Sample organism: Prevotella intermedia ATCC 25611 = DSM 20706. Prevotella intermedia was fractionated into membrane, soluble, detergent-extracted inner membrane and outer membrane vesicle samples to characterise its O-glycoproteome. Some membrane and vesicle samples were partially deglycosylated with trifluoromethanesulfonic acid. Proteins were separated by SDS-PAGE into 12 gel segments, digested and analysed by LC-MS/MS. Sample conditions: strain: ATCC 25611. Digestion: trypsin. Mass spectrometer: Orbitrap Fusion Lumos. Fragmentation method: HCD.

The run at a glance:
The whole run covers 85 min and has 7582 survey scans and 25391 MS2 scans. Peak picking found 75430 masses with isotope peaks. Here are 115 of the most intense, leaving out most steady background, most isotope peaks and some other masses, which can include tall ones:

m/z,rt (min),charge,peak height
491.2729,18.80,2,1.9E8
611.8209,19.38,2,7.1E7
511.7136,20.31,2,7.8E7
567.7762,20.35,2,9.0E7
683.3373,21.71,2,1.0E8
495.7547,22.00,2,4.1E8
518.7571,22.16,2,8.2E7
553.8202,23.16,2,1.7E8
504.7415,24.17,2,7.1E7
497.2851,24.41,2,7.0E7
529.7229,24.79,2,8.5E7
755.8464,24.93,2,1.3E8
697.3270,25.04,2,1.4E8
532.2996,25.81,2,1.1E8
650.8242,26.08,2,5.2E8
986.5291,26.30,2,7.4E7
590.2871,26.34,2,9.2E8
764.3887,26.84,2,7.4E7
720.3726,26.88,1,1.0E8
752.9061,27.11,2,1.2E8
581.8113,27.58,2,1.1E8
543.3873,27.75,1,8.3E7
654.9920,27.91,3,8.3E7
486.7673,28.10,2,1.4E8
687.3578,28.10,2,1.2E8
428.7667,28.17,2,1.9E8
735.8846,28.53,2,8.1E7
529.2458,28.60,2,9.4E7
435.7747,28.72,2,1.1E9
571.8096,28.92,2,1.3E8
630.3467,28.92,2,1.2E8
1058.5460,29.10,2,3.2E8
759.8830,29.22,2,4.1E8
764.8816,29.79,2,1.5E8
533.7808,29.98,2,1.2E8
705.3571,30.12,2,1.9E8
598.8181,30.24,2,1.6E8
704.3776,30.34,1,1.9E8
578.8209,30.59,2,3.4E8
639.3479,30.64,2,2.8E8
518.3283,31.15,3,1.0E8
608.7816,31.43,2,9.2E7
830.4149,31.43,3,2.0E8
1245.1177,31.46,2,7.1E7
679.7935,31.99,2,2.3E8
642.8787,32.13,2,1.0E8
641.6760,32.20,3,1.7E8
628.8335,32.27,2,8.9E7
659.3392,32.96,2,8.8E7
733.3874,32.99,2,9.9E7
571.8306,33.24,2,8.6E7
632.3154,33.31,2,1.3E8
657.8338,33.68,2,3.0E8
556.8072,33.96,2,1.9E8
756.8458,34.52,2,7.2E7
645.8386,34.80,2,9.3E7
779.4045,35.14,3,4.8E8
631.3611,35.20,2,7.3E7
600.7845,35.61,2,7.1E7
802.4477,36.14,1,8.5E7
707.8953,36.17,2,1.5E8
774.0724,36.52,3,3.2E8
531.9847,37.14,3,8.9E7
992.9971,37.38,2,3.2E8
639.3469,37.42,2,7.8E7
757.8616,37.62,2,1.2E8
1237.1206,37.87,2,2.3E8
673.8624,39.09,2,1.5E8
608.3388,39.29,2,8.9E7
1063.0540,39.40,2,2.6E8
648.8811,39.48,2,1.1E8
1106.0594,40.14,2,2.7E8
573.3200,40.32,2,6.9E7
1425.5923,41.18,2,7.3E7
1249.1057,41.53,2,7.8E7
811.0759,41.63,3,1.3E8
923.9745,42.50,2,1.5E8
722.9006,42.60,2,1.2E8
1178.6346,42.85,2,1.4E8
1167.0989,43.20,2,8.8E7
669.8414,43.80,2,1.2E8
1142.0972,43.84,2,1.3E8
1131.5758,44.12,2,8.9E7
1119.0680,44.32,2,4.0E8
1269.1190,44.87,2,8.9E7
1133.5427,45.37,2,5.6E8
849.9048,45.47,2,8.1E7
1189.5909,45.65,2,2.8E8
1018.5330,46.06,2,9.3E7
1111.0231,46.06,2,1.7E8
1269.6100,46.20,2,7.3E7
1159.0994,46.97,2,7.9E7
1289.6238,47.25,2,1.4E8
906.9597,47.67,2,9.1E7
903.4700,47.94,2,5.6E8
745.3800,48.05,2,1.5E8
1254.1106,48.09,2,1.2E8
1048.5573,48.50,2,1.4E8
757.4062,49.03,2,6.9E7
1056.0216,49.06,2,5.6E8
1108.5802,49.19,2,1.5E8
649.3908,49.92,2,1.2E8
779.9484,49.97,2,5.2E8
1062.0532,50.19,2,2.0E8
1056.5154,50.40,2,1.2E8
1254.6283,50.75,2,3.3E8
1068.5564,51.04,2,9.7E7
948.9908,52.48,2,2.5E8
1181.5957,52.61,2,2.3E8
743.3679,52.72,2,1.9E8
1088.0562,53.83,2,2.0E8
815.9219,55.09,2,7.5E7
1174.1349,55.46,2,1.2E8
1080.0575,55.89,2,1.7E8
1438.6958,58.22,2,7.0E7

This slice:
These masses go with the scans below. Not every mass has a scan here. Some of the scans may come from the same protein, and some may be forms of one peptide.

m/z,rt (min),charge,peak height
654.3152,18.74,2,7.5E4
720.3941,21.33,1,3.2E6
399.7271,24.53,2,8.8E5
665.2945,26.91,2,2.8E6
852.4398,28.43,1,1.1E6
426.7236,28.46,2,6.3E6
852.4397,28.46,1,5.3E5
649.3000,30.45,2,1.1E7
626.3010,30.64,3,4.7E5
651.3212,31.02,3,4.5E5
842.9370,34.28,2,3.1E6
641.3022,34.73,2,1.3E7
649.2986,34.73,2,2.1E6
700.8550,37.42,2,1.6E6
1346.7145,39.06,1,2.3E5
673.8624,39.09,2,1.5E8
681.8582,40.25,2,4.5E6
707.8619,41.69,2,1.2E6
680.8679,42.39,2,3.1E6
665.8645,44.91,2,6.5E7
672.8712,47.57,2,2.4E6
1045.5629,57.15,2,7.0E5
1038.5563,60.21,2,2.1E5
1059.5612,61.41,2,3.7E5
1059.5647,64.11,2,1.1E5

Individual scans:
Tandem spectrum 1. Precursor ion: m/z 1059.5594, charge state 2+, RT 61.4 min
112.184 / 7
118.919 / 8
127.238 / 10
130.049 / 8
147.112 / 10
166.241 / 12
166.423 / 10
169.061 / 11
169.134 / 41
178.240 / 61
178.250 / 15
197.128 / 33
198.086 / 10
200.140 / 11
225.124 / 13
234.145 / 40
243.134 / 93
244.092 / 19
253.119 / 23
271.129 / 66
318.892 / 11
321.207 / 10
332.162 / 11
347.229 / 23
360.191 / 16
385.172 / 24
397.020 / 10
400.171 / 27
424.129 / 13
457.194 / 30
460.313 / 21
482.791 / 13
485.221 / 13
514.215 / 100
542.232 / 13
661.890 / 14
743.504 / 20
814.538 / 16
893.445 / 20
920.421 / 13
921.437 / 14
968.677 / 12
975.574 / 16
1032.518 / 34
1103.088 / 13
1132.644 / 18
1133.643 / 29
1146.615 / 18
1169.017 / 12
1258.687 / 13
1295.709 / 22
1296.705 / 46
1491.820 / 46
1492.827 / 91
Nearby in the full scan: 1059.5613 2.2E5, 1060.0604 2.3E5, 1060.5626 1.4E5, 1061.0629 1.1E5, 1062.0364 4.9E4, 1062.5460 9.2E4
Possible identities: {"(ac)-DIEGGLPVYGTC(cam)AGLILLSK": "highly likely"}
Source protein: Pyridoxal 5'-phosphate synthase subunit PdxT (pdxT, A0A2D3L6E1)
What each peak is:
mz,ion
130.049,a1
147.112,y1
169.134,int PV-CO
197.128,int PV
234.145,y2
243.134,a2
244.092,int EGG
253.119,b2-H2O
271.129,b2
347.229,y3
360.191,int PVY
400.171,b3
457.194,b4
460.313,y4
514.215,b5
743.504,y7
814.538,y8
1132.644,y11
1295.709,y12
1491.820,y14

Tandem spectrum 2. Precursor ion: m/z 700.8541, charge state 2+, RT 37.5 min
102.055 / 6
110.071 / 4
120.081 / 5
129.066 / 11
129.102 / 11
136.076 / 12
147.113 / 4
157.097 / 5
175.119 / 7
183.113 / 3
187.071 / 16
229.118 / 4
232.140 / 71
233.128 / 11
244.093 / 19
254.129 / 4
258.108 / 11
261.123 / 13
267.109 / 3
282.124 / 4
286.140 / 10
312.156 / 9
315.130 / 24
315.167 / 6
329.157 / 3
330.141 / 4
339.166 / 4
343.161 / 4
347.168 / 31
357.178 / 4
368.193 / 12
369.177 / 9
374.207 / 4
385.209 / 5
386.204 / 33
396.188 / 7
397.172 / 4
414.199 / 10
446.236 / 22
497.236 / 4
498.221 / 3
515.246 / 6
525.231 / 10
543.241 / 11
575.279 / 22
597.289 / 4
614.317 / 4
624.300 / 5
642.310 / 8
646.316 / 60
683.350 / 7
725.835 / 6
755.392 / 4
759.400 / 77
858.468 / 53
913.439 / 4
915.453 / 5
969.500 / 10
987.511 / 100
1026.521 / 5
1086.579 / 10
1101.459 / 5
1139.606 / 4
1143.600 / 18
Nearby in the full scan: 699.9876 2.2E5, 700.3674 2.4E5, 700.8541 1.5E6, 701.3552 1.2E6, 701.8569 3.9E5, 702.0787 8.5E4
Possible identities: {"AGEGVEVLAEVDGR": "almost certain"}
Source protein: Pyridoxal 5'-phosphate synthase subunit PdxT (pdxT, A0A2D3L6E1)
What each peak is:
mz,ion
102.055,imm(E)
129.066,b2
129.102,int GV-CO
157.097,int GV
175.119,y1
187.071,int GE
229.118,int VE
232.140,y2
244.093,int GEG
258.108,b3
286.140,int EGV
315.130,b4
329.157,y3-H2O
330.141,y3-NH3
343.161,int GEGV
347.168,y3
385.209,int GVEV
386.204,a5
396.188,b5-H2O
414.199,b5
446.236,y4
515.246,a6
525.231,b6-H2O
543.241,b6
575.279,y5
614.317,a7
624.300,b7-H2O
642.310,b7
646.316,y6
755.392,b8
759.400,y7
858.468,y8
969.500,y9-H2O
987.511,y9
1086.579,y10
1143.600,y11

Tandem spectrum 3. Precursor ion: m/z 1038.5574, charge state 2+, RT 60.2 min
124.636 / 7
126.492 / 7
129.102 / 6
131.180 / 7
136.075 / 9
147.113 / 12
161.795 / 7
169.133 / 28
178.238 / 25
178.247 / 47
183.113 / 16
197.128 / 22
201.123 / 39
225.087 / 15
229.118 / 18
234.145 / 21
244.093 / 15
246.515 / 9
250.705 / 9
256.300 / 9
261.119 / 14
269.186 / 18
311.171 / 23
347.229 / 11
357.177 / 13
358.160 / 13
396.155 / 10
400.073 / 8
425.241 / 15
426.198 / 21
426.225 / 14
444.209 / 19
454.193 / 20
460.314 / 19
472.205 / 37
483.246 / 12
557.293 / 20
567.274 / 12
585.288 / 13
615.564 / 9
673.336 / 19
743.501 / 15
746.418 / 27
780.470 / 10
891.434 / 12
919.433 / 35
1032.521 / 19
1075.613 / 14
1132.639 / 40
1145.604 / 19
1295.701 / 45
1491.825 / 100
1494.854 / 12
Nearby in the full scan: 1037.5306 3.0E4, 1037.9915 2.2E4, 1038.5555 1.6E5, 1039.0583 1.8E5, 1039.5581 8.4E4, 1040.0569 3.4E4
Compared with scan 1, this peptide measures about 42.00 Da lighter. The peaks in common include scan 1's y1, y2, y3, y4, y7, y11, y12 and y14. Moved by the same mass: scan 1's b2 to 229.118, b3 to 358.160, b5 to 472.205.
Possible identities: {"DIEGGLPVYGTC(cam)AGLILLSK": "almost certain"}
Source protein: Pyridoxal 5'-phosphate synthase subunit PdxT (pdxT, A0A2D3L6E1)
What each peak is:
mz,ion
129.102,y1-H2O
136.075,imm(Y)
147.113,y1
169.133,int PV-CO
197.128,int PV
201.123,a2
229.118,b2
234.145,y2
244.093,int EGG
347.229,y3
357.177,int IEGG
358.160,b3
444.209,a5
454.193,b5-H2O
460.314,y4
472.205,b5
557.293,a6
567.274,b6-H2O
585.288,b6
743.501,y7
746.418,y14(2+)
1075.613,y10
1132.639,y11
1295.701,y12
1491.825,y14

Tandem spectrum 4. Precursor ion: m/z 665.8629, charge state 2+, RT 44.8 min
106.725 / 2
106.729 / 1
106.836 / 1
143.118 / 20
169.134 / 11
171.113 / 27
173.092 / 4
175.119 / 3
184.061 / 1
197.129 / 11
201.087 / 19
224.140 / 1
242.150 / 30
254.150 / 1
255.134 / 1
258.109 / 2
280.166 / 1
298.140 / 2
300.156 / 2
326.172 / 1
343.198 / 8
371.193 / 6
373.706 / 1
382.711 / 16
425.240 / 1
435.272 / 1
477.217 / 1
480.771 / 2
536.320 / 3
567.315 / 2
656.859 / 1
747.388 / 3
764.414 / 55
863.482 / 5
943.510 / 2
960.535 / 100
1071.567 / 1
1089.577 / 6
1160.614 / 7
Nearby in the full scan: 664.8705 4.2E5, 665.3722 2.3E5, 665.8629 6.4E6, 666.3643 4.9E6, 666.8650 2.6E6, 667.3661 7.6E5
Possible identities: {"GIAEPVPMTFIR": "almost certain"}
Source protein: Pyridoxal 5'-phosphate synthase subunit PdxT (pdxT, A0A2D3L6E1)
What each peak is:
mz,ion
143.118,a2
169.134,int PV-CO
171.113,b2
173.092,int AE-CO
175.119,y1
197.129,int PV
201.087,int AE
224.140,b3-H2O
242.150,b3
298.140,int AEP
326.172,int EPV
343.198,a4
371.193,b4
373.706,y6-H2O(2+)
382.711,y6(2+)
435.272,y3
477.217,int PMTF
480.771,y8(2+)
536.320,y4
567.315,b6
656.859,precursor-H2O(2+)
747.388,y6-NH3
764.414,y6
863.482,y7
943.510,y8-NH3
960.535,y8
1071.567,y9-H2O
1089.577,y9
1160.614,y10

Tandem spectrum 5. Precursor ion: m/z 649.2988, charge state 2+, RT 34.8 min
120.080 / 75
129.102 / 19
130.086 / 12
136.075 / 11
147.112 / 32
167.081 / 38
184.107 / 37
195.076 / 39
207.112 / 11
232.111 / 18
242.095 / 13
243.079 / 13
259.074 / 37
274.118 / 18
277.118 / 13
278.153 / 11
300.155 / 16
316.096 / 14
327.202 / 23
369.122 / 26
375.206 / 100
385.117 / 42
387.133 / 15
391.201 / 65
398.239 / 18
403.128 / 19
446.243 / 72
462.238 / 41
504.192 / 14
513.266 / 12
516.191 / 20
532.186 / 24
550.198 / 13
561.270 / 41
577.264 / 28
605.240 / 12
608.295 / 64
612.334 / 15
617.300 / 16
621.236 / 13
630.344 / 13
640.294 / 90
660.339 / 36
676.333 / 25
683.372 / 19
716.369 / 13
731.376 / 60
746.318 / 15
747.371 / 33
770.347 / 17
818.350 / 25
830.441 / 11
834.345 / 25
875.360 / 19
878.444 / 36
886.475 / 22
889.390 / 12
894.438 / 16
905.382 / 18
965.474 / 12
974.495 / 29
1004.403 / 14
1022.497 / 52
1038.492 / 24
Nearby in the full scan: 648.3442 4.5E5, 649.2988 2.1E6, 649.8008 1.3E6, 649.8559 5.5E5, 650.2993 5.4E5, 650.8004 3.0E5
Possible identities: {"QM(ox)GSFAVDAPMK": "almost certain"}
Source protein: Pyridoxal 5'-phosphate synthase subunit PdxT (pdxT, A0A2D3L6E1)
What each peak is:
mz,ion
120.080,imm(F)
129.102,y1-H2O
130.086,y1-NH3
147.112,y1
259.074,b2-NH3
278.153,y2
316.096,b3-NH3
375.206,y3
403.128,b4-NH3
446.243,y4
550.198,b5-NH3
561.270,y5
621.236,b6-NH3
640.294,precursor-H2O(2+)
660.339,y6
731.376,y7
834.345,b8-H2O
878.444,y8
905.382,b9-H2O
965.474,y9
1022.497,y10
Apparently also in the isolation window: GELIGLVGNNGAGK, charge 2, m/z 649.86; its peaks: b3 300.155, y7 617.300, y8 716.369, y10 886.475

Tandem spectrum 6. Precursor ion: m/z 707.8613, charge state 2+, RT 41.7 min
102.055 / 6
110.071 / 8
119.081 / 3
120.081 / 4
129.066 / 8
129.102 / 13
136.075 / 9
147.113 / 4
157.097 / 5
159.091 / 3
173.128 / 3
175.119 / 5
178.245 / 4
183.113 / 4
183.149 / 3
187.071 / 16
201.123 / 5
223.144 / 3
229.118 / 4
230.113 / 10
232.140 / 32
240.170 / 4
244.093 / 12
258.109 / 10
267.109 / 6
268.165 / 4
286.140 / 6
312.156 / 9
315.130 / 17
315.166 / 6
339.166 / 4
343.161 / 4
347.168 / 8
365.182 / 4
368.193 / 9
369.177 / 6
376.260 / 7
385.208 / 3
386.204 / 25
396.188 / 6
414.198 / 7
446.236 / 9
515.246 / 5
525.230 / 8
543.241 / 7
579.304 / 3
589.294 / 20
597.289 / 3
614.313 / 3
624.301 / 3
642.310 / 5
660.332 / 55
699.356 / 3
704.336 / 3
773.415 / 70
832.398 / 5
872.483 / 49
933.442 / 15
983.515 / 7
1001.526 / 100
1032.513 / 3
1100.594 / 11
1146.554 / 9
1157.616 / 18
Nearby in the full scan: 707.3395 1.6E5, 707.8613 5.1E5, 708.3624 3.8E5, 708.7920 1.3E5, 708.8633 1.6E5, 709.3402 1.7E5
Against scan 2, the neutral mass is about 14.01 Da heavier. Shared peaks include that scan's b4, b5, b6, b7, y1, y2, y3 and y4. Shifted by that mass: scan 2's y5 to 589.294, y6 to 660.332, y7 to 773.415, y8 to 872.483, y9 to 1001.526.
Possible identities: {"AGEGVEVLAE(me)VDGR": "highly likely"}
Source protein: Pyridoxal 5'-phosphate synthase subunit PdxT (pdxT, A0A2D3L6E1)
What each peak is:
mz,ion
102.055,imm(E)
129.066,b2
129.102,int GV-CO
157.097,int GV
175.119,y1
187.071,int GE
201.123,int VE-CO
229.118,int VE
230.113,a3
232.140,y2
244.093,int GEG
258.109,b3
286.140,int EGV
315.130,b4
343.161,int GEGV
347.168,y3
385.208,int GVEV
386.204,a5
396.188,b5-H2O
414.198,b5
446.236,y4
515.246,a6
525.230,b6-H2O
543.241,b6
589.294,y5
614.313,a7
624.301,b7-H2O
642.310,b7
660.332,y6
699.356,precursor-NH3(2+)
773.415,y7
872.483,y8
983.515,y9-H2O
1001.526,y9
1100.594,y10
1157.616,y11

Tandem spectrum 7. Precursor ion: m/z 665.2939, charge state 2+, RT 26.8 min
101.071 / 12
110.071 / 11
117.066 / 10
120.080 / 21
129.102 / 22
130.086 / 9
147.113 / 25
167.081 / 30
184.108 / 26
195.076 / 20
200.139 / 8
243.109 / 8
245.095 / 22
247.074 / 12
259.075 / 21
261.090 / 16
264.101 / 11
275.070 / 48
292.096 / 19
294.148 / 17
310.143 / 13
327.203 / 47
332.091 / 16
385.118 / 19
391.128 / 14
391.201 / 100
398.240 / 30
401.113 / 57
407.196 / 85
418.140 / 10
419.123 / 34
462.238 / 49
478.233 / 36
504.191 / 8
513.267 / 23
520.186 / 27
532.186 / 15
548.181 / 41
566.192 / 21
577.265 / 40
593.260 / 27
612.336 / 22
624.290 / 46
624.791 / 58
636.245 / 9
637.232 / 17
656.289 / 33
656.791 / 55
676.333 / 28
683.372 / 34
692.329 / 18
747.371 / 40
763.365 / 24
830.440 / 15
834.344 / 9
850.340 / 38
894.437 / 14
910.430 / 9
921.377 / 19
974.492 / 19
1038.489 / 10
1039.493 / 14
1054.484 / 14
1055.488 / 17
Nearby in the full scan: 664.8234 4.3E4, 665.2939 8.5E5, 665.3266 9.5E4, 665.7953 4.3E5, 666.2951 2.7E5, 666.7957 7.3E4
Possible identities: {"QM(diox)GSFAVDAPM(ox)K": "highly likely"}
Source protein: Pyridoxal 5'-phosphate synthase subunit PdxT (pdxT, A0A2D3L6E1)
What each peak is:
mz,ion
101.071,a1
120.080,imm(F)
129.102,y1-H2O
130.086,y1-NH3
147.113,y1
245.095,int PM(ox)
264.101,a2
275.070,b2-NH3
292.096,b2
294.148,y2
327.203,y3-CH4SO
332.091,b3-NH3
391.201,y3
398.240,y4-CH4SO
418.140,b4-H2O
419.123,b4-NH3
462.238,y4
513.267,y5-CH4SO
566.192,b5-NH3
577.265,y5
612.336,y6-CH4SO
636.245,b6-H2O
637.232,b6-NH3
656.289,precursor-H2O(2+)
676.333,y6
683.372,y7-CH4SO
747.371,y7
830.440,y8-CH4SO
850.340,b8-H2O
894.437,y8
921.377,b9-H2O
974.492,y10-CH4SO
1038.489,y10

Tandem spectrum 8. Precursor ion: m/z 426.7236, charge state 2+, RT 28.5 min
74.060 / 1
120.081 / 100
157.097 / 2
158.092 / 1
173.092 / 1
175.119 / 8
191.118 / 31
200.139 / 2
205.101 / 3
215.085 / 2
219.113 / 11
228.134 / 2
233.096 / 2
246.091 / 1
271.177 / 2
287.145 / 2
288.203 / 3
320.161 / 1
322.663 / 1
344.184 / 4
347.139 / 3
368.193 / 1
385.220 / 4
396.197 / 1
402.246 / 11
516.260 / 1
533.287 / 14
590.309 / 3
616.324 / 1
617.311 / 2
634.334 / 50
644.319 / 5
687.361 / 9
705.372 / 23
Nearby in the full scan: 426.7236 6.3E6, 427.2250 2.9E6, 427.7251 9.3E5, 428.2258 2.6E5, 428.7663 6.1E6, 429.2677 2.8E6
Possible identities: {"FATMNIR": "almost certain"}
Source protein: Pyridoxal 5'-phosphate synthase subunit PdxT (pdxT, A0A2D3L6E1)
What each peak is:
mz,ion
74.060,imm(T)
120.081,imm(F)
158.092,y1-NH3
173.092,int AT
175.119,y1
191.118,a2
200.139,int NI-CO
205.101,int TM-CO
215.085,int TM-H2O
219.113,b2
228.134,int NI
233.096,int TM
246.091,int MN
271.177,y2-NH3
288.203,y2
320.161,b3
344.184,y6-H2O(2+)
347.139,int TMN
385.220,y3-NH3
402.246,y3
516.260,y4-NH3
533.287,y4
616.324,y5-H2O
617.311,y5-NH3
634.334,y5
687.361,y6-H2O
705.372,y6

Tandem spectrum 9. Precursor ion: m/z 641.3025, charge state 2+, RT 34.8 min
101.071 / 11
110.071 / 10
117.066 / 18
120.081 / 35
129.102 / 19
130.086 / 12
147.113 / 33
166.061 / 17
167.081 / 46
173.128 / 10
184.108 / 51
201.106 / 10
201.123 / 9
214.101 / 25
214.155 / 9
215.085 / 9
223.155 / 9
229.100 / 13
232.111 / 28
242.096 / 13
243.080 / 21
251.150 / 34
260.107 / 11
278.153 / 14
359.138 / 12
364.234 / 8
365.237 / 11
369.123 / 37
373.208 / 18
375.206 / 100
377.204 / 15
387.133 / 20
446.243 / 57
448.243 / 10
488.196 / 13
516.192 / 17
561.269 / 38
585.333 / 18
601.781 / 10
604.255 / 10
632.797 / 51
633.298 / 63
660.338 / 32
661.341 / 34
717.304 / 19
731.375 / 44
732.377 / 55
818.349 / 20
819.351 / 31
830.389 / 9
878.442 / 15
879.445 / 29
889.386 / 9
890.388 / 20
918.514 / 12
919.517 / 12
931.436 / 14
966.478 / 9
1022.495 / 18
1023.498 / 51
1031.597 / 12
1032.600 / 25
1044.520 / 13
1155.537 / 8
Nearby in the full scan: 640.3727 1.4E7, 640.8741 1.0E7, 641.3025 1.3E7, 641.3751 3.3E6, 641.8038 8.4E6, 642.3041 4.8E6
Compared with scan 5, this peptide measures about 15.99 Da lighter. Shared peaks include scan 5's y2, y3, y4, y5, y6, y7, y8 and y10.
Possible identities: {"QMGSFAVDAPMK": "almost certain"}
Source protein: Pyridoxal 5'-phosphate synthase subunit PdxT (pdxT, A0A2D3L6E1)
What each peak is:
mz,ion
101.071,a1
120.081,imm(F)
129.102,y1-H2O
130.086,y1-NH3
147.113,y1
201.106,int PM-CO
229.100,int PM
232.111,a2
242.096,b2-H2O
243.080,b2-NH3
260.107,b2
278.153,y2
375.206,y3
387.133,b4-NH3
446.243,y4
561.269,y5
604.255,b6-H2O
660.338,y6
731.375,y7
818.349,b8-H2O
878.442,y8
889.386,b9-H2O
1022.495,y10

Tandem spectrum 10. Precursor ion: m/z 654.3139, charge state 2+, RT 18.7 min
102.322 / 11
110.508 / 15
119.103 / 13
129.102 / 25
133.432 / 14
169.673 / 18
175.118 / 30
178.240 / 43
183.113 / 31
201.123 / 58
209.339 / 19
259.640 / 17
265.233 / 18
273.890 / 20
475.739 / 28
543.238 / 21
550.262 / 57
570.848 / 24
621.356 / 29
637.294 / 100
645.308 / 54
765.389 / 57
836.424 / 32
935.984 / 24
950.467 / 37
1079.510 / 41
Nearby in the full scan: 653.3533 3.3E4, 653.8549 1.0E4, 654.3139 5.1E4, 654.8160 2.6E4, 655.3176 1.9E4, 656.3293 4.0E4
Possible identities: {"EVENAKSPYDR": "almost certain"}
Source protein: Pyridoxal 5'-phosphate synthase subunit PdxT (pdxT, A0A2D3L6E1)
What each peak is:
mz,ion
175.118,y1
201.123,a2
475.739,y8(2+)
543.238,b5
550.262,y4
637.294,y5
645.308,precursor-H2O(2+)
765.389,y6
836.424,y7
950.467,y8
1079.510,y9

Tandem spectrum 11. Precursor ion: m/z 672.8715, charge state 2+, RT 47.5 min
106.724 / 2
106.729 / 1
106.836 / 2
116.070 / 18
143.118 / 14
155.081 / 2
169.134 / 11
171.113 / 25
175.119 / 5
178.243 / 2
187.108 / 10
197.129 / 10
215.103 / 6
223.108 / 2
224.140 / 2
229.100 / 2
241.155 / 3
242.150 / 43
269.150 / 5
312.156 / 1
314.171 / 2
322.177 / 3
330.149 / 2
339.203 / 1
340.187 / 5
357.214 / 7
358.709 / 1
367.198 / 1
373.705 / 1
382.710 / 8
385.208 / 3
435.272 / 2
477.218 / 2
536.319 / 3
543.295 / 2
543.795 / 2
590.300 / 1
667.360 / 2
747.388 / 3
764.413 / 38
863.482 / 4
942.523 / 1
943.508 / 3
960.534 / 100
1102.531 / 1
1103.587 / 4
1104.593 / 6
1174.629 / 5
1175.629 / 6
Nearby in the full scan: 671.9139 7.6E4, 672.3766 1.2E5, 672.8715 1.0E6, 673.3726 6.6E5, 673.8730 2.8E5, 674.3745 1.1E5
Compared with scan 4, this peptide measures about 14.02 Da heavier. Shared peaks include that scan's b3, y1, y3, y4, y6, y6(2+), y7 and y8. Moved by the same mass: scan 4's b4 to 385.208, y9 to 1103.587, y10 to 1174.629.
Possible identities: {"GIAE(me)PVPMTFIR": "highly likely"}
Source protein: Pyridoxal 5'-phosphate synthase subunit PdxT (pdxT, A0A2D3L6E1)
What each peak is:
mz,ion
143.118,a2
169.134,int PV-CO
171.113,b2
175.119,y1
187.108,int AE(me)-CO
197.129,int PV
215.103,int AE(me)
224.140,b3-H2O
229.100,int PM
242.150,b3
312.156,int AE(me)P
322.177,int E(me)PV-H2O
330.149,int PMT
340.187,int E(me)PV
357.214,a4
367.198,b4-H2O
373.705,y6-H2O(2+)
382.710,y6(2+)
385.208,b4
435.272,y3
477.218,int PMTF
536.319,y4
543.295,y9-H2O(2+)
543.795,y9-H2O(2+) iso1
590.300,int PMTFI
667.360,y5
747.388,y6-NH3
764.413,y6
863.482,y7
942.523,y8-H2O
943.508,y8-NH3
960.534,y8
1103.587,y9
1174.629,y10
1175.629,y10 iso1

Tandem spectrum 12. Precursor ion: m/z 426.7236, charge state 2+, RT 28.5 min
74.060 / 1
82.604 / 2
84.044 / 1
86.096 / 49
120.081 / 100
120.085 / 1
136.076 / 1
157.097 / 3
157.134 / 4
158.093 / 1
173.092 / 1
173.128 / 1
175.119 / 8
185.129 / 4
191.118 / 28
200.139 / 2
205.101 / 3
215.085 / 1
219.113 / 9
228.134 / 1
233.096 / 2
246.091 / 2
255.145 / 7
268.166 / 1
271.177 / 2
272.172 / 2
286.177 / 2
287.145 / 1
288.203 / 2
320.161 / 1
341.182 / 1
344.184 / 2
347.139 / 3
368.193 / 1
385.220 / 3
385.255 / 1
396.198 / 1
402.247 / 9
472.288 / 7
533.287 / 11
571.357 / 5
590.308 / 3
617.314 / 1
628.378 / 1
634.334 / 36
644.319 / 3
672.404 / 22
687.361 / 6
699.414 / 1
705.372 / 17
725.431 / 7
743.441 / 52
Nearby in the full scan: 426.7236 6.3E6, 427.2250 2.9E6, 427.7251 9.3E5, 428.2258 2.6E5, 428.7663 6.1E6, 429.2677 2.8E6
Same precursor as scan 8 and at about the same time. The peaks in common include that scan's b2, b3, y1, y2, y3, y4, y5 and y6.
Possible identities: {"FATMNIR": "almost certain"}
Source protein: Pyridoxal 5'-phosphate synthase subunit PdxT (pdxT, A0A2D3L6E1)
What each peak is:
mz,ion
74.060,imm(T)
86.096,imm(L/I)
120.081,imm(F)
158.093,y1-NH3
173.092,int AT
175.119,y1
191.118,a2
200.139,int NI-CO
205.101,int TM-CO
215.085,int TM-H2O
219.113,b2
228.134,int NI
233.096,int TM
246.091,int MN
271.177,y2-NH3
288.203,y2
320.161,b3
344.184,y6-H2O(2+)
347.139,int TMN
385.220,y3-NH3
402.247,y3
533.287,y4
617.314,y5-NH3
634.334,y5
687.361,y6-H2O
705.372,y6

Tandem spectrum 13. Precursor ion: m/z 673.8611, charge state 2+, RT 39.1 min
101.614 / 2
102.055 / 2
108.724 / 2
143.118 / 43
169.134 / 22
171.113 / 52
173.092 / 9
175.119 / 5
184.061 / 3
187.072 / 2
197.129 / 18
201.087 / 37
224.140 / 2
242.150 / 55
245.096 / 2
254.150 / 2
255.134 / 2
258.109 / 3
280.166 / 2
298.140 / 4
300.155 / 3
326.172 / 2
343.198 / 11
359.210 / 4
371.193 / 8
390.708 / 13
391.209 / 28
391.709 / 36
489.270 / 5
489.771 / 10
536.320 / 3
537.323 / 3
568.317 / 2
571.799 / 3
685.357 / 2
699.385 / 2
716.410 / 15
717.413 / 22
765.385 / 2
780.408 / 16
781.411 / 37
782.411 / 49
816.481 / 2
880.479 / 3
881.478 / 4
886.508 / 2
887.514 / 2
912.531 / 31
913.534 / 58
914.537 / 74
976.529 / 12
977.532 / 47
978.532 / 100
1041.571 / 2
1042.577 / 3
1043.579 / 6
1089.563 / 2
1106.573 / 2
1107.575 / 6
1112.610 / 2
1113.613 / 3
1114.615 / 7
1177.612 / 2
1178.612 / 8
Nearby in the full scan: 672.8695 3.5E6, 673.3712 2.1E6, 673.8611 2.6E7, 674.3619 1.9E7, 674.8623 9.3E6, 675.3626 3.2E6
Compared with scan 4, the neutral mass is about 16.00 Da heavier. Shared peaks include scan 4's b2, b3, b4, y1 and y4. Shifted by that mass, divided by the ion's charge: that scan's y6 to 780.408, y6(2+) to 390.708, y8 to 976.529.
Possible identities: {"GIAEPVPM(ox)TFIR": "almost certain"}
Source protein: Pyridoxal 5'-phosphate synthase subunit PdxT (pdxT, A0A2D3L6E1)
What each peak is:
mz,ion
102.055,imm(E)
143.118,a2
171.113,b2
175.119,y1
224.140,b3-H2O
242.150,b3
298.140,int AEP
326.172,int EPV
343.198,a4
371.193,b4
390.708,y6(2+)
536.320,y4
716.410,y6-CH4SO
780.408,y6
912.531,y8-CH4SO
976.529,y8
1041.571,y9-CH4SO
1112.610,y10-CH4SO

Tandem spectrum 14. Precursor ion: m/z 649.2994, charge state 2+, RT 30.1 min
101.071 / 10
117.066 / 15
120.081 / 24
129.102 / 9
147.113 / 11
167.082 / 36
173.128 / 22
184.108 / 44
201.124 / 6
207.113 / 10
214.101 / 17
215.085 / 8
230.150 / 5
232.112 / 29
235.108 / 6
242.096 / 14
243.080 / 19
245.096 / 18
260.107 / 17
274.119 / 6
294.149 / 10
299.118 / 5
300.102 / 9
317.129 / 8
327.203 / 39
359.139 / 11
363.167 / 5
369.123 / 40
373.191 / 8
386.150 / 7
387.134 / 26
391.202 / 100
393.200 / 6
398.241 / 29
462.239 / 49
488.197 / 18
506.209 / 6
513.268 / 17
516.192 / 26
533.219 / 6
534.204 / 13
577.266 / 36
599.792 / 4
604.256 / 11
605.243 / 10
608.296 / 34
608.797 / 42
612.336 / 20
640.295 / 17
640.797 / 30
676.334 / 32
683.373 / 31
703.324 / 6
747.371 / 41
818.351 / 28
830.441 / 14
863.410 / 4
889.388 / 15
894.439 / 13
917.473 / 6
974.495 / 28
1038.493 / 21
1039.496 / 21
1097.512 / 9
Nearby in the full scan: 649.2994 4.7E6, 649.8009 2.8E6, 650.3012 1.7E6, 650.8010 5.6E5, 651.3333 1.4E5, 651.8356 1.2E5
Relative to scan 9, the neutral mass is about 15.99 Da heavier. Recurring here: that scan's b2 and y1. Moved by the same mass: that scan's y2 to 294.149, y3 to 391.202, y4 to 462.239, y5 to 577.266, y6 to 676.334.
Possible identities: {"QMGSFAVDAPM(ox)K": "almost certain"}
Source protein: Pyridoxal 5'-phosphate synthase subunit PdxT (pdxT, A0A2D3L6E1)
What each peak is:
mz,ion
101.071,a1
120.081,imm(F)
129.102,y1-H2O
147.113,y1
207.113,int SF-CO
230.150,y2-CH4SO
232.112,a2
235.108,int SF
242.096,b2-H2O
243.080,b2-NH3
245.096,int PM(ox)
260.107,b2
294.149,y2
299.118,b3-H2O
300.102,b3-NH3
317.129,b3
327.203,y3-CH4SO
363.167,int GSFA
373.191,y3-H2O
386.150,b4-H2O
387.134,b4-NH3
391.202,y3
398.241,y4-CH4SO
462.239,y4
513.268,y5-CH4SO
533.219,b5-H2O
534.204,b5-NH3
577.266,y5
604.256,b6-H2O
605.243,b6-NH3
612.336,y6-CH4SO
640.295,precursor-H2O(2+)
676.334,y6
683.373,y7-CH4SO
703.324,b7-H2O
747.371,y7
818.351,b8-H2O
830.441,y8-CH4SO
889.388,b9-H2O
894.439,y8
917.473,y9-CH4SO
974.495,y10-CH4SO
1038.493,y10
1039.496,y10 iso1

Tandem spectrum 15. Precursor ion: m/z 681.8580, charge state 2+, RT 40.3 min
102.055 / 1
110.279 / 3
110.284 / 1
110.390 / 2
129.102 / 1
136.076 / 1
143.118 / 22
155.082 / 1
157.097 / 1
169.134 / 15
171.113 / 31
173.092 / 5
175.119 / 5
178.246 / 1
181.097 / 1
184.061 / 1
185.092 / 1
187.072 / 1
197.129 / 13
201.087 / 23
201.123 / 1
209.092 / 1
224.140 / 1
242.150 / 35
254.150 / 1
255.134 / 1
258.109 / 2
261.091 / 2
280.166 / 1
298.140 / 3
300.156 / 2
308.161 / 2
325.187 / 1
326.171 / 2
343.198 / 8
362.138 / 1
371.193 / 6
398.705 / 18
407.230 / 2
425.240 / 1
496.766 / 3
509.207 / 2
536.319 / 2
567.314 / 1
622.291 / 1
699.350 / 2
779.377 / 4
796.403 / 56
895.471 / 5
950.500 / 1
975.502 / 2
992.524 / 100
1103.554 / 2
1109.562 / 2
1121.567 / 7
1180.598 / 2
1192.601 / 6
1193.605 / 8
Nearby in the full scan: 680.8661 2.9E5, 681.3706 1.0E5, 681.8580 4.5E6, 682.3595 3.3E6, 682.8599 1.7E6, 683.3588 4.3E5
Relative to scan 4, the neutral mass is about 31.99 Da heavier. Recurring here: scan 4's b2, b3, b4, b6, y1 and y4. Shifted by that mass, divided by the ion's charge: scan 4's y6 to 796.403, y6(2+) to 398.705, y7 to 895.471, y8 to 992.524, y8(2+) to 496.766.
Possible identities: {"GIAEPVPM(diox)TFIR": "highly likely"}
Source protein: Pyridoxal 5'-phosphate synthase subunit PdxT (pdxT, A0A2D3L6E1)
What each peak is:
mz,ion
102.055,imm(E)
143.118,a2
169.134,int PV-CO
171.113,b2
173.092,int AE-CO
175.119,y1
197.129,int PV
201.087,int AE
224.140,b3-H2O
242.150,b3
261.091,int PM(diox)
298.140,int AEP
308.161,int EPV-H2O
326.171,int EPV
343.198,a4
362.138,int PM(diox)T
371.193,b4
398.705,y6(2+)
496.766,y8(2+)
509.207,int PM(diox)TF
536.319,y4
567.314,b6
622.291,int PM(diox)TFI
699.350,y5
779.377,y6-NH3
796.403,y6
895.471,y7
975.502,y8-NH3
992.524,y8
1103.554,y9-H2O
1121.567,y9
1192.601,y10
1193.605,y10 iso1

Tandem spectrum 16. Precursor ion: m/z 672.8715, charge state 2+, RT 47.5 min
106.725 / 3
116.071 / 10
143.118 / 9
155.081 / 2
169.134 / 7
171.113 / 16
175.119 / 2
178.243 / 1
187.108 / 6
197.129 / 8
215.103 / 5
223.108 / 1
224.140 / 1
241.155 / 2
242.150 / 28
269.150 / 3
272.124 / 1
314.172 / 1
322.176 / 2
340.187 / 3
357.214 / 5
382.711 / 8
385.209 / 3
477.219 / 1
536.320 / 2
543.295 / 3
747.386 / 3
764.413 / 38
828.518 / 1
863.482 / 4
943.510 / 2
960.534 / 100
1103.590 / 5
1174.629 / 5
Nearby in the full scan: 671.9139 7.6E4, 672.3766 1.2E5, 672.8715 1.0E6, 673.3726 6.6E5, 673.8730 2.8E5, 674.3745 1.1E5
The same precursor as scan 11 and at about the same time. Recurring here: scan 11's y1, y4, y6, y6(2+), y7, y8, y9 and y10.
Possible identities: {"GIAE(me)PVPMTFIR": "highly likely"}
Source protein: Pyridoxal 5'-phosphate synthase subunit PdxT (pdxT, A0A2D3L6E1)
What each peak is:
mz,ion
143.118,a2
169.134,int PV-CO
171.113,b2
175.119,y1
187.108,int AE(me)-CO
197.129,int PV
215.103,int AE(me)
224.140,b3-H2O
242.150,b3
322.176,int E(me)PV-H2O
340.187,int E(me)PV
357.214,a4
382.711,y6(2+)
385.209,b4
477.219,int PMTF
536.320,y4
543.295,y9-H2O(2+)
747.386,y6-NH3
764.413,y6
863.482,y7
943.510,y8-NH3
960.534,y8
1103.590,y9
1174.629,y10

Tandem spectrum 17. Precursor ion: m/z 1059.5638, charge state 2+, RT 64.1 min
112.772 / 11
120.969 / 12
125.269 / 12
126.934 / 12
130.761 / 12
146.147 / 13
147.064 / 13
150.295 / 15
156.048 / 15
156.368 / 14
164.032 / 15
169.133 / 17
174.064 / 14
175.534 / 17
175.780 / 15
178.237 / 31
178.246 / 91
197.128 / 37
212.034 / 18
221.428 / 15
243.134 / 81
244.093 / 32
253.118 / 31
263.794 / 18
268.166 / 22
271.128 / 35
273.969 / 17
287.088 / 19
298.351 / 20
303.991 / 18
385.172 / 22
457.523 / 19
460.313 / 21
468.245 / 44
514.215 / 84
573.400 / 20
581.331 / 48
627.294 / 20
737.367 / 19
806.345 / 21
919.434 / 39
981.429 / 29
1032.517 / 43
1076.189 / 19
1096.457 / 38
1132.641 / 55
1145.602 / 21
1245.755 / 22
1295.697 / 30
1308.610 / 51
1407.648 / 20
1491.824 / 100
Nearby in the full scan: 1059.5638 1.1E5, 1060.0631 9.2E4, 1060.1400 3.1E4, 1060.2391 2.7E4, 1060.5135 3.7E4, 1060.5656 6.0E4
Possible identities: {"(ac)-DIEGGLPVYGTC(cam)AGLILLSK": "less likely"}
Source protein: Pyridoxal 5'-phosphate synthase subunit PdxT (pdxT, A0A2D3L6E1), if the peptide is right
What each peak is:
mz,ion
243.134,a2
244.093,int EGG
253.118,b2-H2O
268.166,int GLP
271.128,b2
460.313,y4
514.215,b5
573.400,y5
627.294,b6
1132.641,y11
1295.697,y12
1491.824,y14

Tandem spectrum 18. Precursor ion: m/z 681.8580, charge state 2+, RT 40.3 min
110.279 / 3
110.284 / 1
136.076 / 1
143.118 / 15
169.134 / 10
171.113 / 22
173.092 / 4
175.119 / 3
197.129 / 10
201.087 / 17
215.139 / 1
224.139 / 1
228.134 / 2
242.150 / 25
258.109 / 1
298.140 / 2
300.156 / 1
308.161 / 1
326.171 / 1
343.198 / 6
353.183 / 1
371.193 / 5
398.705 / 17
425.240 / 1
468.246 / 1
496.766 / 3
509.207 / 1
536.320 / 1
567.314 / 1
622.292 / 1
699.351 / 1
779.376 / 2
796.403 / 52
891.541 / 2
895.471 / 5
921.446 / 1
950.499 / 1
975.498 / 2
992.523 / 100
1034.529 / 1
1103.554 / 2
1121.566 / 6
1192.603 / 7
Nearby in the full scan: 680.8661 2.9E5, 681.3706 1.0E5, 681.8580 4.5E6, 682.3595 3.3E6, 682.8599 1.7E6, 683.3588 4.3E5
The same precursor as scan 15 and at about the same time. Shared peaks include that scan's y5, y6, y6(2+), y7, y8, y8(2+), y9 and y10.
Possible identities: {"GIAEPVPM(diox)TFIR": "highly likely"}
Source protein: Pyridoxal 5'-phosphate synthase subunit PdxT (pdxT, A0A2D3L6E1)
What each peak is:
mz,ion
143.118,a2
169.134,int PV-CO
171.113,b2
173.092,int AE-CO
175.119,y1
197.129,int PV
201.087,int AE
224.139,b3-H2O
242.150,b3
298.140,int AEP
308.161,int EPV-H2O
326.171,int EPV
343.198,a4
353.183,b4-H2O
371.193,b4
398.705,y6(2+)
468.246,b5
496.766,y8(2+)
509.207,int PM(diox)TF
536.320,y4
567.314,b6
622.292,int PM(diox)TFI
699.351,y5
779.376,y6-NH3
796.403,y6
895.471,y7
975.498,y8-NH3
992.523,y8
1103.554,y9-H2O
1121.566,y9
1192.603,y10

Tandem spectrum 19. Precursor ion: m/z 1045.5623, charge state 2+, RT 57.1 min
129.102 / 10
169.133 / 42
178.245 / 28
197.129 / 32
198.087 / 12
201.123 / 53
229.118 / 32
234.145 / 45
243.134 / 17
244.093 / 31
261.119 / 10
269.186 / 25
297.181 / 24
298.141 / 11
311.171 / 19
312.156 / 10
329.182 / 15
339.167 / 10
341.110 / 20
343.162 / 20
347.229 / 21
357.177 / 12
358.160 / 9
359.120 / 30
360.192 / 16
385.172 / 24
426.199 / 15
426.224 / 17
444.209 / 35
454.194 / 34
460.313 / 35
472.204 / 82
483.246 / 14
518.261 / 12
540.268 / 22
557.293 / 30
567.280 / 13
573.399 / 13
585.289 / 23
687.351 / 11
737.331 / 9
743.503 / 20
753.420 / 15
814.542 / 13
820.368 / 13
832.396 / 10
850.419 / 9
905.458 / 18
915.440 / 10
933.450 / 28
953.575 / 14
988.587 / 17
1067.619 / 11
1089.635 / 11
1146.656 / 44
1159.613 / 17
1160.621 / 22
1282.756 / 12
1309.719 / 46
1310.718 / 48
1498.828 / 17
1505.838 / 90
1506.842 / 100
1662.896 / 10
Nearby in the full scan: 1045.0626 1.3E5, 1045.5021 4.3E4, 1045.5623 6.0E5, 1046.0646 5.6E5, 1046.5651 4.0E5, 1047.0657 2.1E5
Compared with scan 3, the neutral mass is about 14.01 Da heavier. Recurring here: that scan's b2, b3, b5, b6, y2, y3, y4 and y7. Moved by the same mass, divided by the ion's charge: that scan's y10 to 1089.635, y11 to 1146.656, y12 to 1309.719, y14 to 1505.838, y14(2+) to 753.420.
Possible identities: {"DIEGGLPVYGTC(pam)AGLILLSK": "highly likely"}
Source protein: Pyridoxal 5'-phosphate synthase subunit PdxT (pdxT, A0A2D3L6E1)
What each peak is:
mz,ion
129.102,y1-H2O
201.123,a2
229.118,b2
234.145,y2
244.093,int EGG
347.229,y3
357.177,int IEGG
358.160,b3
360.192,int PVY
444.209,a5
454.194,b5-H2O
460.313,y4
472.204,b5
518.261,int PVYGT
557.293,a6
567.280,b6-H2O
573.399,y5
585.289,b6
743.503,y7
753.420,y14(2+)
814.542,y8
988.587,y9
1089.635,y10
1146.656,y11
1309.719,y12
1310.718,y12 iso1
1505.838,y14
1506.842,y14 iso1

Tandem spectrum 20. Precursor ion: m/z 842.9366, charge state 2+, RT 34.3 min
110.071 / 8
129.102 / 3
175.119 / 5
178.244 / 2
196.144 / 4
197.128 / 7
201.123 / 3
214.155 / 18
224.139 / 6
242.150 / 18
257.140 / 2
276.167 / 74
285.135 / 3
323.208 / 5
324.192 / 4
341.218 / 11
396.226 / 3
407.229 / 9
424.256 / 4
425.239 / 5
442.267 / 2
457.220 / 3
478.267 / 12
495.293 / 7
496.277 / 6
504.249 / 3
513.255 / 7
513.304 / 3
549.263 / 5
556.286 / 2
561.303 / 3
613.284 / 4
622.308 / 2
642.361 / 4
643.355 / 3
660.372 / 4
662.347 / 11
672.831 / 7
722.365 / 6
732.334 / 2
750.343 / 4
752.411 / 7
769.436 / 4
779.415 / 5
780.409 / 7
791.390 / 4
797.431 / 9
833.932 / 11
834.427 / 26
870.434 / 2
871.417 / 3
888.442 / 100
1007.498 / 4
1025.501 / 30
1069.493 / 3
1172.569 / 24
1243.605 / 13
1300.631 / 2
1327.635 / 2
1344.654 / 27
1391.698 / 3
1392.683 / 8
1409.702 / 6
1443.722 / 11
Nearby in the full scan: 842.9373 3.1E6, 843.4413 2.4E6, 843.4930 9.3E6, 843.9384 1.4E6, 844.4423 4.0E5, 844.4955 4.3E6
Possible identities: {"QLVTAFHPELGTDTR": "almost certain"}
Source protein: Pyridoxal 5'-phosphate synthase subunit PdxT (pdxT, A0A2D3L6E1)
What each peak is:
mz,ion
110.071,imm(H)
175.119,y1
201.123,int VT
214.155,a2
224.139,b2-H2O
242.150,b2
257.140,int FH-CO
276.167,y2
285.135,int FH
323.208,b3-H2O
324.192,b3-NH3
341.218,b3
424.256,b4-H2O
425.239,b4-NH3
442.267,b4
457.220,int TAFH
495.293,b5-H2O
496.277,b5-NH3
504.249,y9-H2O(2+)
513.255,y9(2+)
513.304,b5
549.263,y5
613.284,int PELGTD
622.308,y11(2+)
642.361,b6-H2O
660.372,b6
662.347,y6
672.831,y12(2+)
722.365,y13(2+)
769.436,a7
779.415,b7-H2O
780.409,b7-NH3
791.390,y7
797.431,b7
833.932,precursor-H2O(2+)
834.427,precursor-NH3(2+)
870.434,y8-H2O
871.417,y8-NH3
888.442,y8
1007.498,y9-H2O
1025.501,y9
1172.569,y10
1243.605,y11
1327.635,y12-NH3
1344.654,y12
1391.698,b13-H2O
1392.683,b13-NH3
1409.702,b13
1443.722,y13

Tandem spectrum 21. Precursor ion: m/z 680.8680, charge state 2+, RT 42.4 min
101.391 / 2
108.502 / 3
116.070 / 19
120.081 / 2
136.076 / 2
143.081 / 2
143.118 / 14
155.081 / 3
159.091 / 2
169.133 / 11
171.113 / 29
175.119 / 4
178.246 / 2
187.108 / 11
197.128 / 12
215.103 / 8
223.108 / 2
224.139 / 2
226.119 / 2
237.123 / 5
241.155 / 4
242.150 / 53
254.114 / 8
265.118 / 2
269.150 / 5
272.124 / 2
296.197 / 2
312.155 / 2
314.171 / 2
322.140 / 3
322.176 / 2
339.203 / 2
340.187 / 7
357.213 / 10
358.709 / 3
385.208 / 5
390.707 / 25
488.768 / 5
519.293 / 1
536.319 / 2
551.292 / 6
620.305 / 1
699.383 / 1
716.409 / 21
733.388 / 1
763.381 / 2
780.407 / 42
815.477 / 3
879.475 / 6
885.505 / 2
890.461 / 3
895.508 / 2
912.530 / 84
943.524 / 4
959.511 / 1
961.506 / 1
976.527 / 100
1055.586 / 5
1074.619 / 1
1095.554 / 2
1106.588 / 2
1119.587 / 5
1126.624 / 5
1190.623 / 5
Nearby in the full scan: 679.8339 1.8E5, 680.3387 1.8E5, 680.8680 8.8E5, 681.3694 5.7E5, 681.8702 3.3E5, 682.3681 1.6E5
Compared with scan 13, this peptide measures about 14.01 Da heavier. Recurring here: scan 13's b2, b3, y1, y4, y6, y6(2+) and y8. Shifted by that mass: scan 13's b4 to 385.208.
Possible identities: {"GIAE(me)PVPM(ox)TFIR": "highly likely"}
Source protein: Pyridoxal 5'-phosphate synthase subunit PdxT (pdxT, A0A2D3L6E1)
What each peak is:
mz,ion
120.081,imm(F)
143.118,a2
169.133,int PV-CO
171.113,b2
175.119,y1
187.108,int AE(me)-CO
197.128,int PV
215.103,int AE(me)
224.139,b3-H2O
242.150,b3
312.155,int AE(me)P
322.176,int E(me)PV-H2O
340.187,int E(me)PV
357.213,a4
358.709,y6-CH4SO(2+)
385.208,b4
390.707,y6(2+)
488.768,y8(2+)
519.293,y4-NH3
536.319,y4
551.292,y9-H2O(2+)
716.409,y6-CH4SO
763.381,y6-NH3
780.407,y6
815.477,y7-CH4SO
879.475,y7
912.530,y8-CH4SO
959.511,y8-NH3
976.527,y8
1055.586,y9-CH4SO
1119.587,y9
1126.624,y10-CH4SO
1190.623,y10

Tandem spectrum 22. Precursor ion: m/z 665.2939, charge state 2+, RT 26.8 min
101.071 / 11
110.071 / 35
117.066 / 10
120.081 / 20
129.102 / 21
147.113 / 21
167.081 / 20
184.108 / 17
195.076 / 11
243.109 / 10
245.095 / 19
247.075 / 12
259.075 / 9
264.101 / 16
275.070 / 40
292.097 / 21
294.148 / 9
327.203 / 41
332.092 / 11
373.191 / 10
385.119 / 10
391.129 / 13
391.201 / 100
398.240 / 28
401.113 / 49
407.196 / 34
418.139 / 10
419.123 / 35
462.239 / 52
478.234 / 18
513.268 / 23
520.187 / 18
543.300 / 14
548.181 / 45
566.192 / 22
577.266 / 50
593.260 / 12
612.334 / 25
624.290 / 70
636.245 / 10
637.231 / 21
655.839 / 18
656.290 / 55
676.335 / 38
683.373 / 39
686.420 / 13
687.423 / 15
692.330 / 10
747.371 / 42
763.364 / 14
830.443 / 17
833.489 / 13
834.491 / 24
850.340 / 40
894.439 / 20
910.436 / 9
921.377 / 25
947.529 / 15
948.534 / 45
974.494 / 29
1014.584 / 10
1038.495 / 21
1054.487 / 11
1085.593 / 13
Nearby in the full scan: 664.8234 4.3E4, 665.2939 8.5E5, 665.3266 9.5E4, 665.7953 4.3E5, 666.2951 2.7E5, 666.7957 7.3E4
The same precursor as scan 7 and at about the same time. Shared peaks include scan 7's y2, y3, y4, y5, y6, y7, y8 and y10.
Possible identities: {"QM(diox)GSFAVDAPM(ox)K": "highly likely"}
Source protein: Pyridoxal 5'-phosphate synthase subunit PdxT (pdxT, A0A2D3L6E1)
What each peak is:
mz,ion
101.071,a1
120.081,imm(F)
129.102,y1-H2O
147.113,y1
245.095,int PM(ox)
264.101,a2
275.070,b2-NH3
292.097,b2
294.148,y2
327.203,y3-CH4SO
332.092,b3-NH3
373.191,y3-H2O
391.201,y3
398.240,y4-CH4SO
418.139,b4-H2O
419.123,b4-NH3
462.239,y4
513.268,y5-CH4SO
566.192,b5-NH3
577.266,y5
612.334,y6-CH4SO
636.245,b6-H2O
637.231,b6-NH3
656.290,precursor-H2O(2+)
676.335,y6
683.373,y7-CH4SO
747.371,y7
830.443,y8-CH4SO
850.340,b8-H2O
894.439,y8
921.377,b9-H2O
974.494,y10-CH4SO
1038.495,y10

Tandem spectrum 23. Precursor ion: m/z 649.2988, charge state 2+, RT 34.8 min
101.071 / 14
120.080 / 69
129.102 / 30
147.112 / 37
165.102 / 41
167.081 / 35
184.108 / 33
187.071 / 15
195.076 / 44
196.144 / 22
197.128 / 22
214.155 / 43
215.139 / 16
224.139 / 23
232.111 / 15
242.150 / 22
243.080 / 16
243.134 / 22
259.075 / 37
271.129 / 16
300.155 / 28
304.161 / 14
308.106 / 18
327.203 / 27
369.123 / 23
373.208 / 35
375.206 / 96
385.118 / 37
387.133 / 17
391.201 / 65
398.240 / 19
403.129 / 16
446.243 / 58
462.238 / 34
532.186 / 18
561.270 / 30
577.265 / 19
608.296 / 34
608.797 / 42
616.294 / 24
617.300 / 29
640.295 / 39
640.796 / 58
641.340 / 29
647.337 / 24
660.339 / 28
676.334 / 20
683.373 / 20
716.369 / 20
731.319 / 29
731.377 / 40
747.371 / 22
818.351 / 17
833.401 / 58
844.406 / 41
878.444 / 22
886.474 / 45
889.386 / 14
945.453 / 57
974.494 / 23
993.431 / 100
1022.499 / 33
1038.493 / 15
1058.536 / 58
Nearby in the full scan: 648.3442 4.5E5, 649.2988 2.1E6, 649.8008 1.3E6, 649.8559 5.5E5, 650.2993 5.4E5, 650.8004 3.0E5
The same precursor as scan 5 and at about the same time. Shared peaks include scan 5's y1, y3, y4, y5, y6, y7, y8 and y10.
Possible identities: {"QM(ox)GSFAVDAPMK": "more likely than not", "QMGSFAVDAPM(ox)K": "less likely"}
Source protein: Pyridoxal 5'-phosphate synthase subunit PdxT (pdxT, A0A2D3L6E1)
What each peak is, taking the likeliest candidate:
mz,ion
101.071,a1
120.080,imm(F)
129.102,y1-H2O
147.112,y1
259.075,b2-NH3
375.206,y3
403.129,b4-NH3
446.243,y4
561.270,y5
640.295,precursor-H2O(2+)
640.796,precursor-H2O(2+) iso1
660.339,y6
731.377,y7
878.444,y8
1022.499,y10
Apparently also in the isolation window: GELIGLVGNNGAGK, charge 2, m/z 649.86; its peaks: b2 187.071, b3 300.155, y7 617.300, y8 716.369, y10 886.474

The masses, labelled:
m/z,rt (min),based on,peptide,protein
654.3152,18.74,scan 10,EVENAKSPYDR,pdxT
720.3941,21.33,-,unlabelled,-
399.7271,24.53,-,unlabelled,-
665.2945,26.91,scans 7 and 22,QM(diox)GSFAVDAPM(ox)K,pdxT
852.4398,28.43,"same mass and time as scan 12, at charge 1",FATMNIR,pdxT
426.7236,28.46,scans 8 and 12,FATMNIR,pdxT
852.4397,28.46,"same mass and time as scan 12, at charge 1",FATMNIR,pdxT
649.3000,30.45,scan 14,QMGSFAVDAPM(ox)K,pdxT
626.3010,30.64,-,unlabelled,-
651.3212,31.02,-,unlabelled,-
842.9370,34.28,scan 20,QLVTAFHPELGTDTR,pdxT
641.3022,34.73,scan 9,QMGSFAVDAPMK,pdxT
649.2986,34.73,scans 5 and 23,QM(ox)GSFAVDAPMK,pdxT
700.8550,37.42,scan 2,AGEGVEVLAEVDGR,pdxT
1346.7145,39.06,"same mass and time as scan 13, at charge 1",GIAEPVPM(ox)TFIR,pdxT
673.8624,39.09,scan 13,GIAEPVPM(ox)TFIR,pdxT
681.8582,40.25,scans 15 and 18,GIAEPVPM(diox)TFIR,pdxT
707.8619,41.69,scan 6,AGEGVEVLAE(me)VDGR,pdxT
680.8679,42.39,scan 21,GIAE(me)PVPM(ox)TFIR,pdxT
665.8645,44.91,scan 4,GIAEPVPMTFIR,pdxT
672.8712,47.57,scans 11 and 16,GIAE(me)PVPMTFIR,pdxT
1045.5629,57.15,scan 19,DIEGGLPVYGTC(pam)AGLILLSK,pdxT
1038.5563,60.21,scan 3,DIEGGLPVYGTC(cam)AGLILLSK,pdxT
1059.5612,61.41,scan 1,(ac)-DIEGGLPVYGTC(cam)AGLILLSK,pdxT
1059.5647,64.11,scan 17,(ac)-DIEGGLPVYGTC(cam)AGLILLSK (only a guess),"pdxT, if the peptide is right"

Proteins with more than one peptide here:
- Scans 1, 2, 3, 4, 5, 6, 7, 8, 9, 10, 11, 12, 13, 14, 15, 16, 18, 19, 20, 21, 22 and 23: 7 peptides of Pyridoxal 5'-phosphate synthase subunit PdxT (pdxT, A0A2D3L6E1). These scans cover residues 68-105, 114-137, 144-157 and 166-180 of its 190 residues. Scan 17 may belong here too.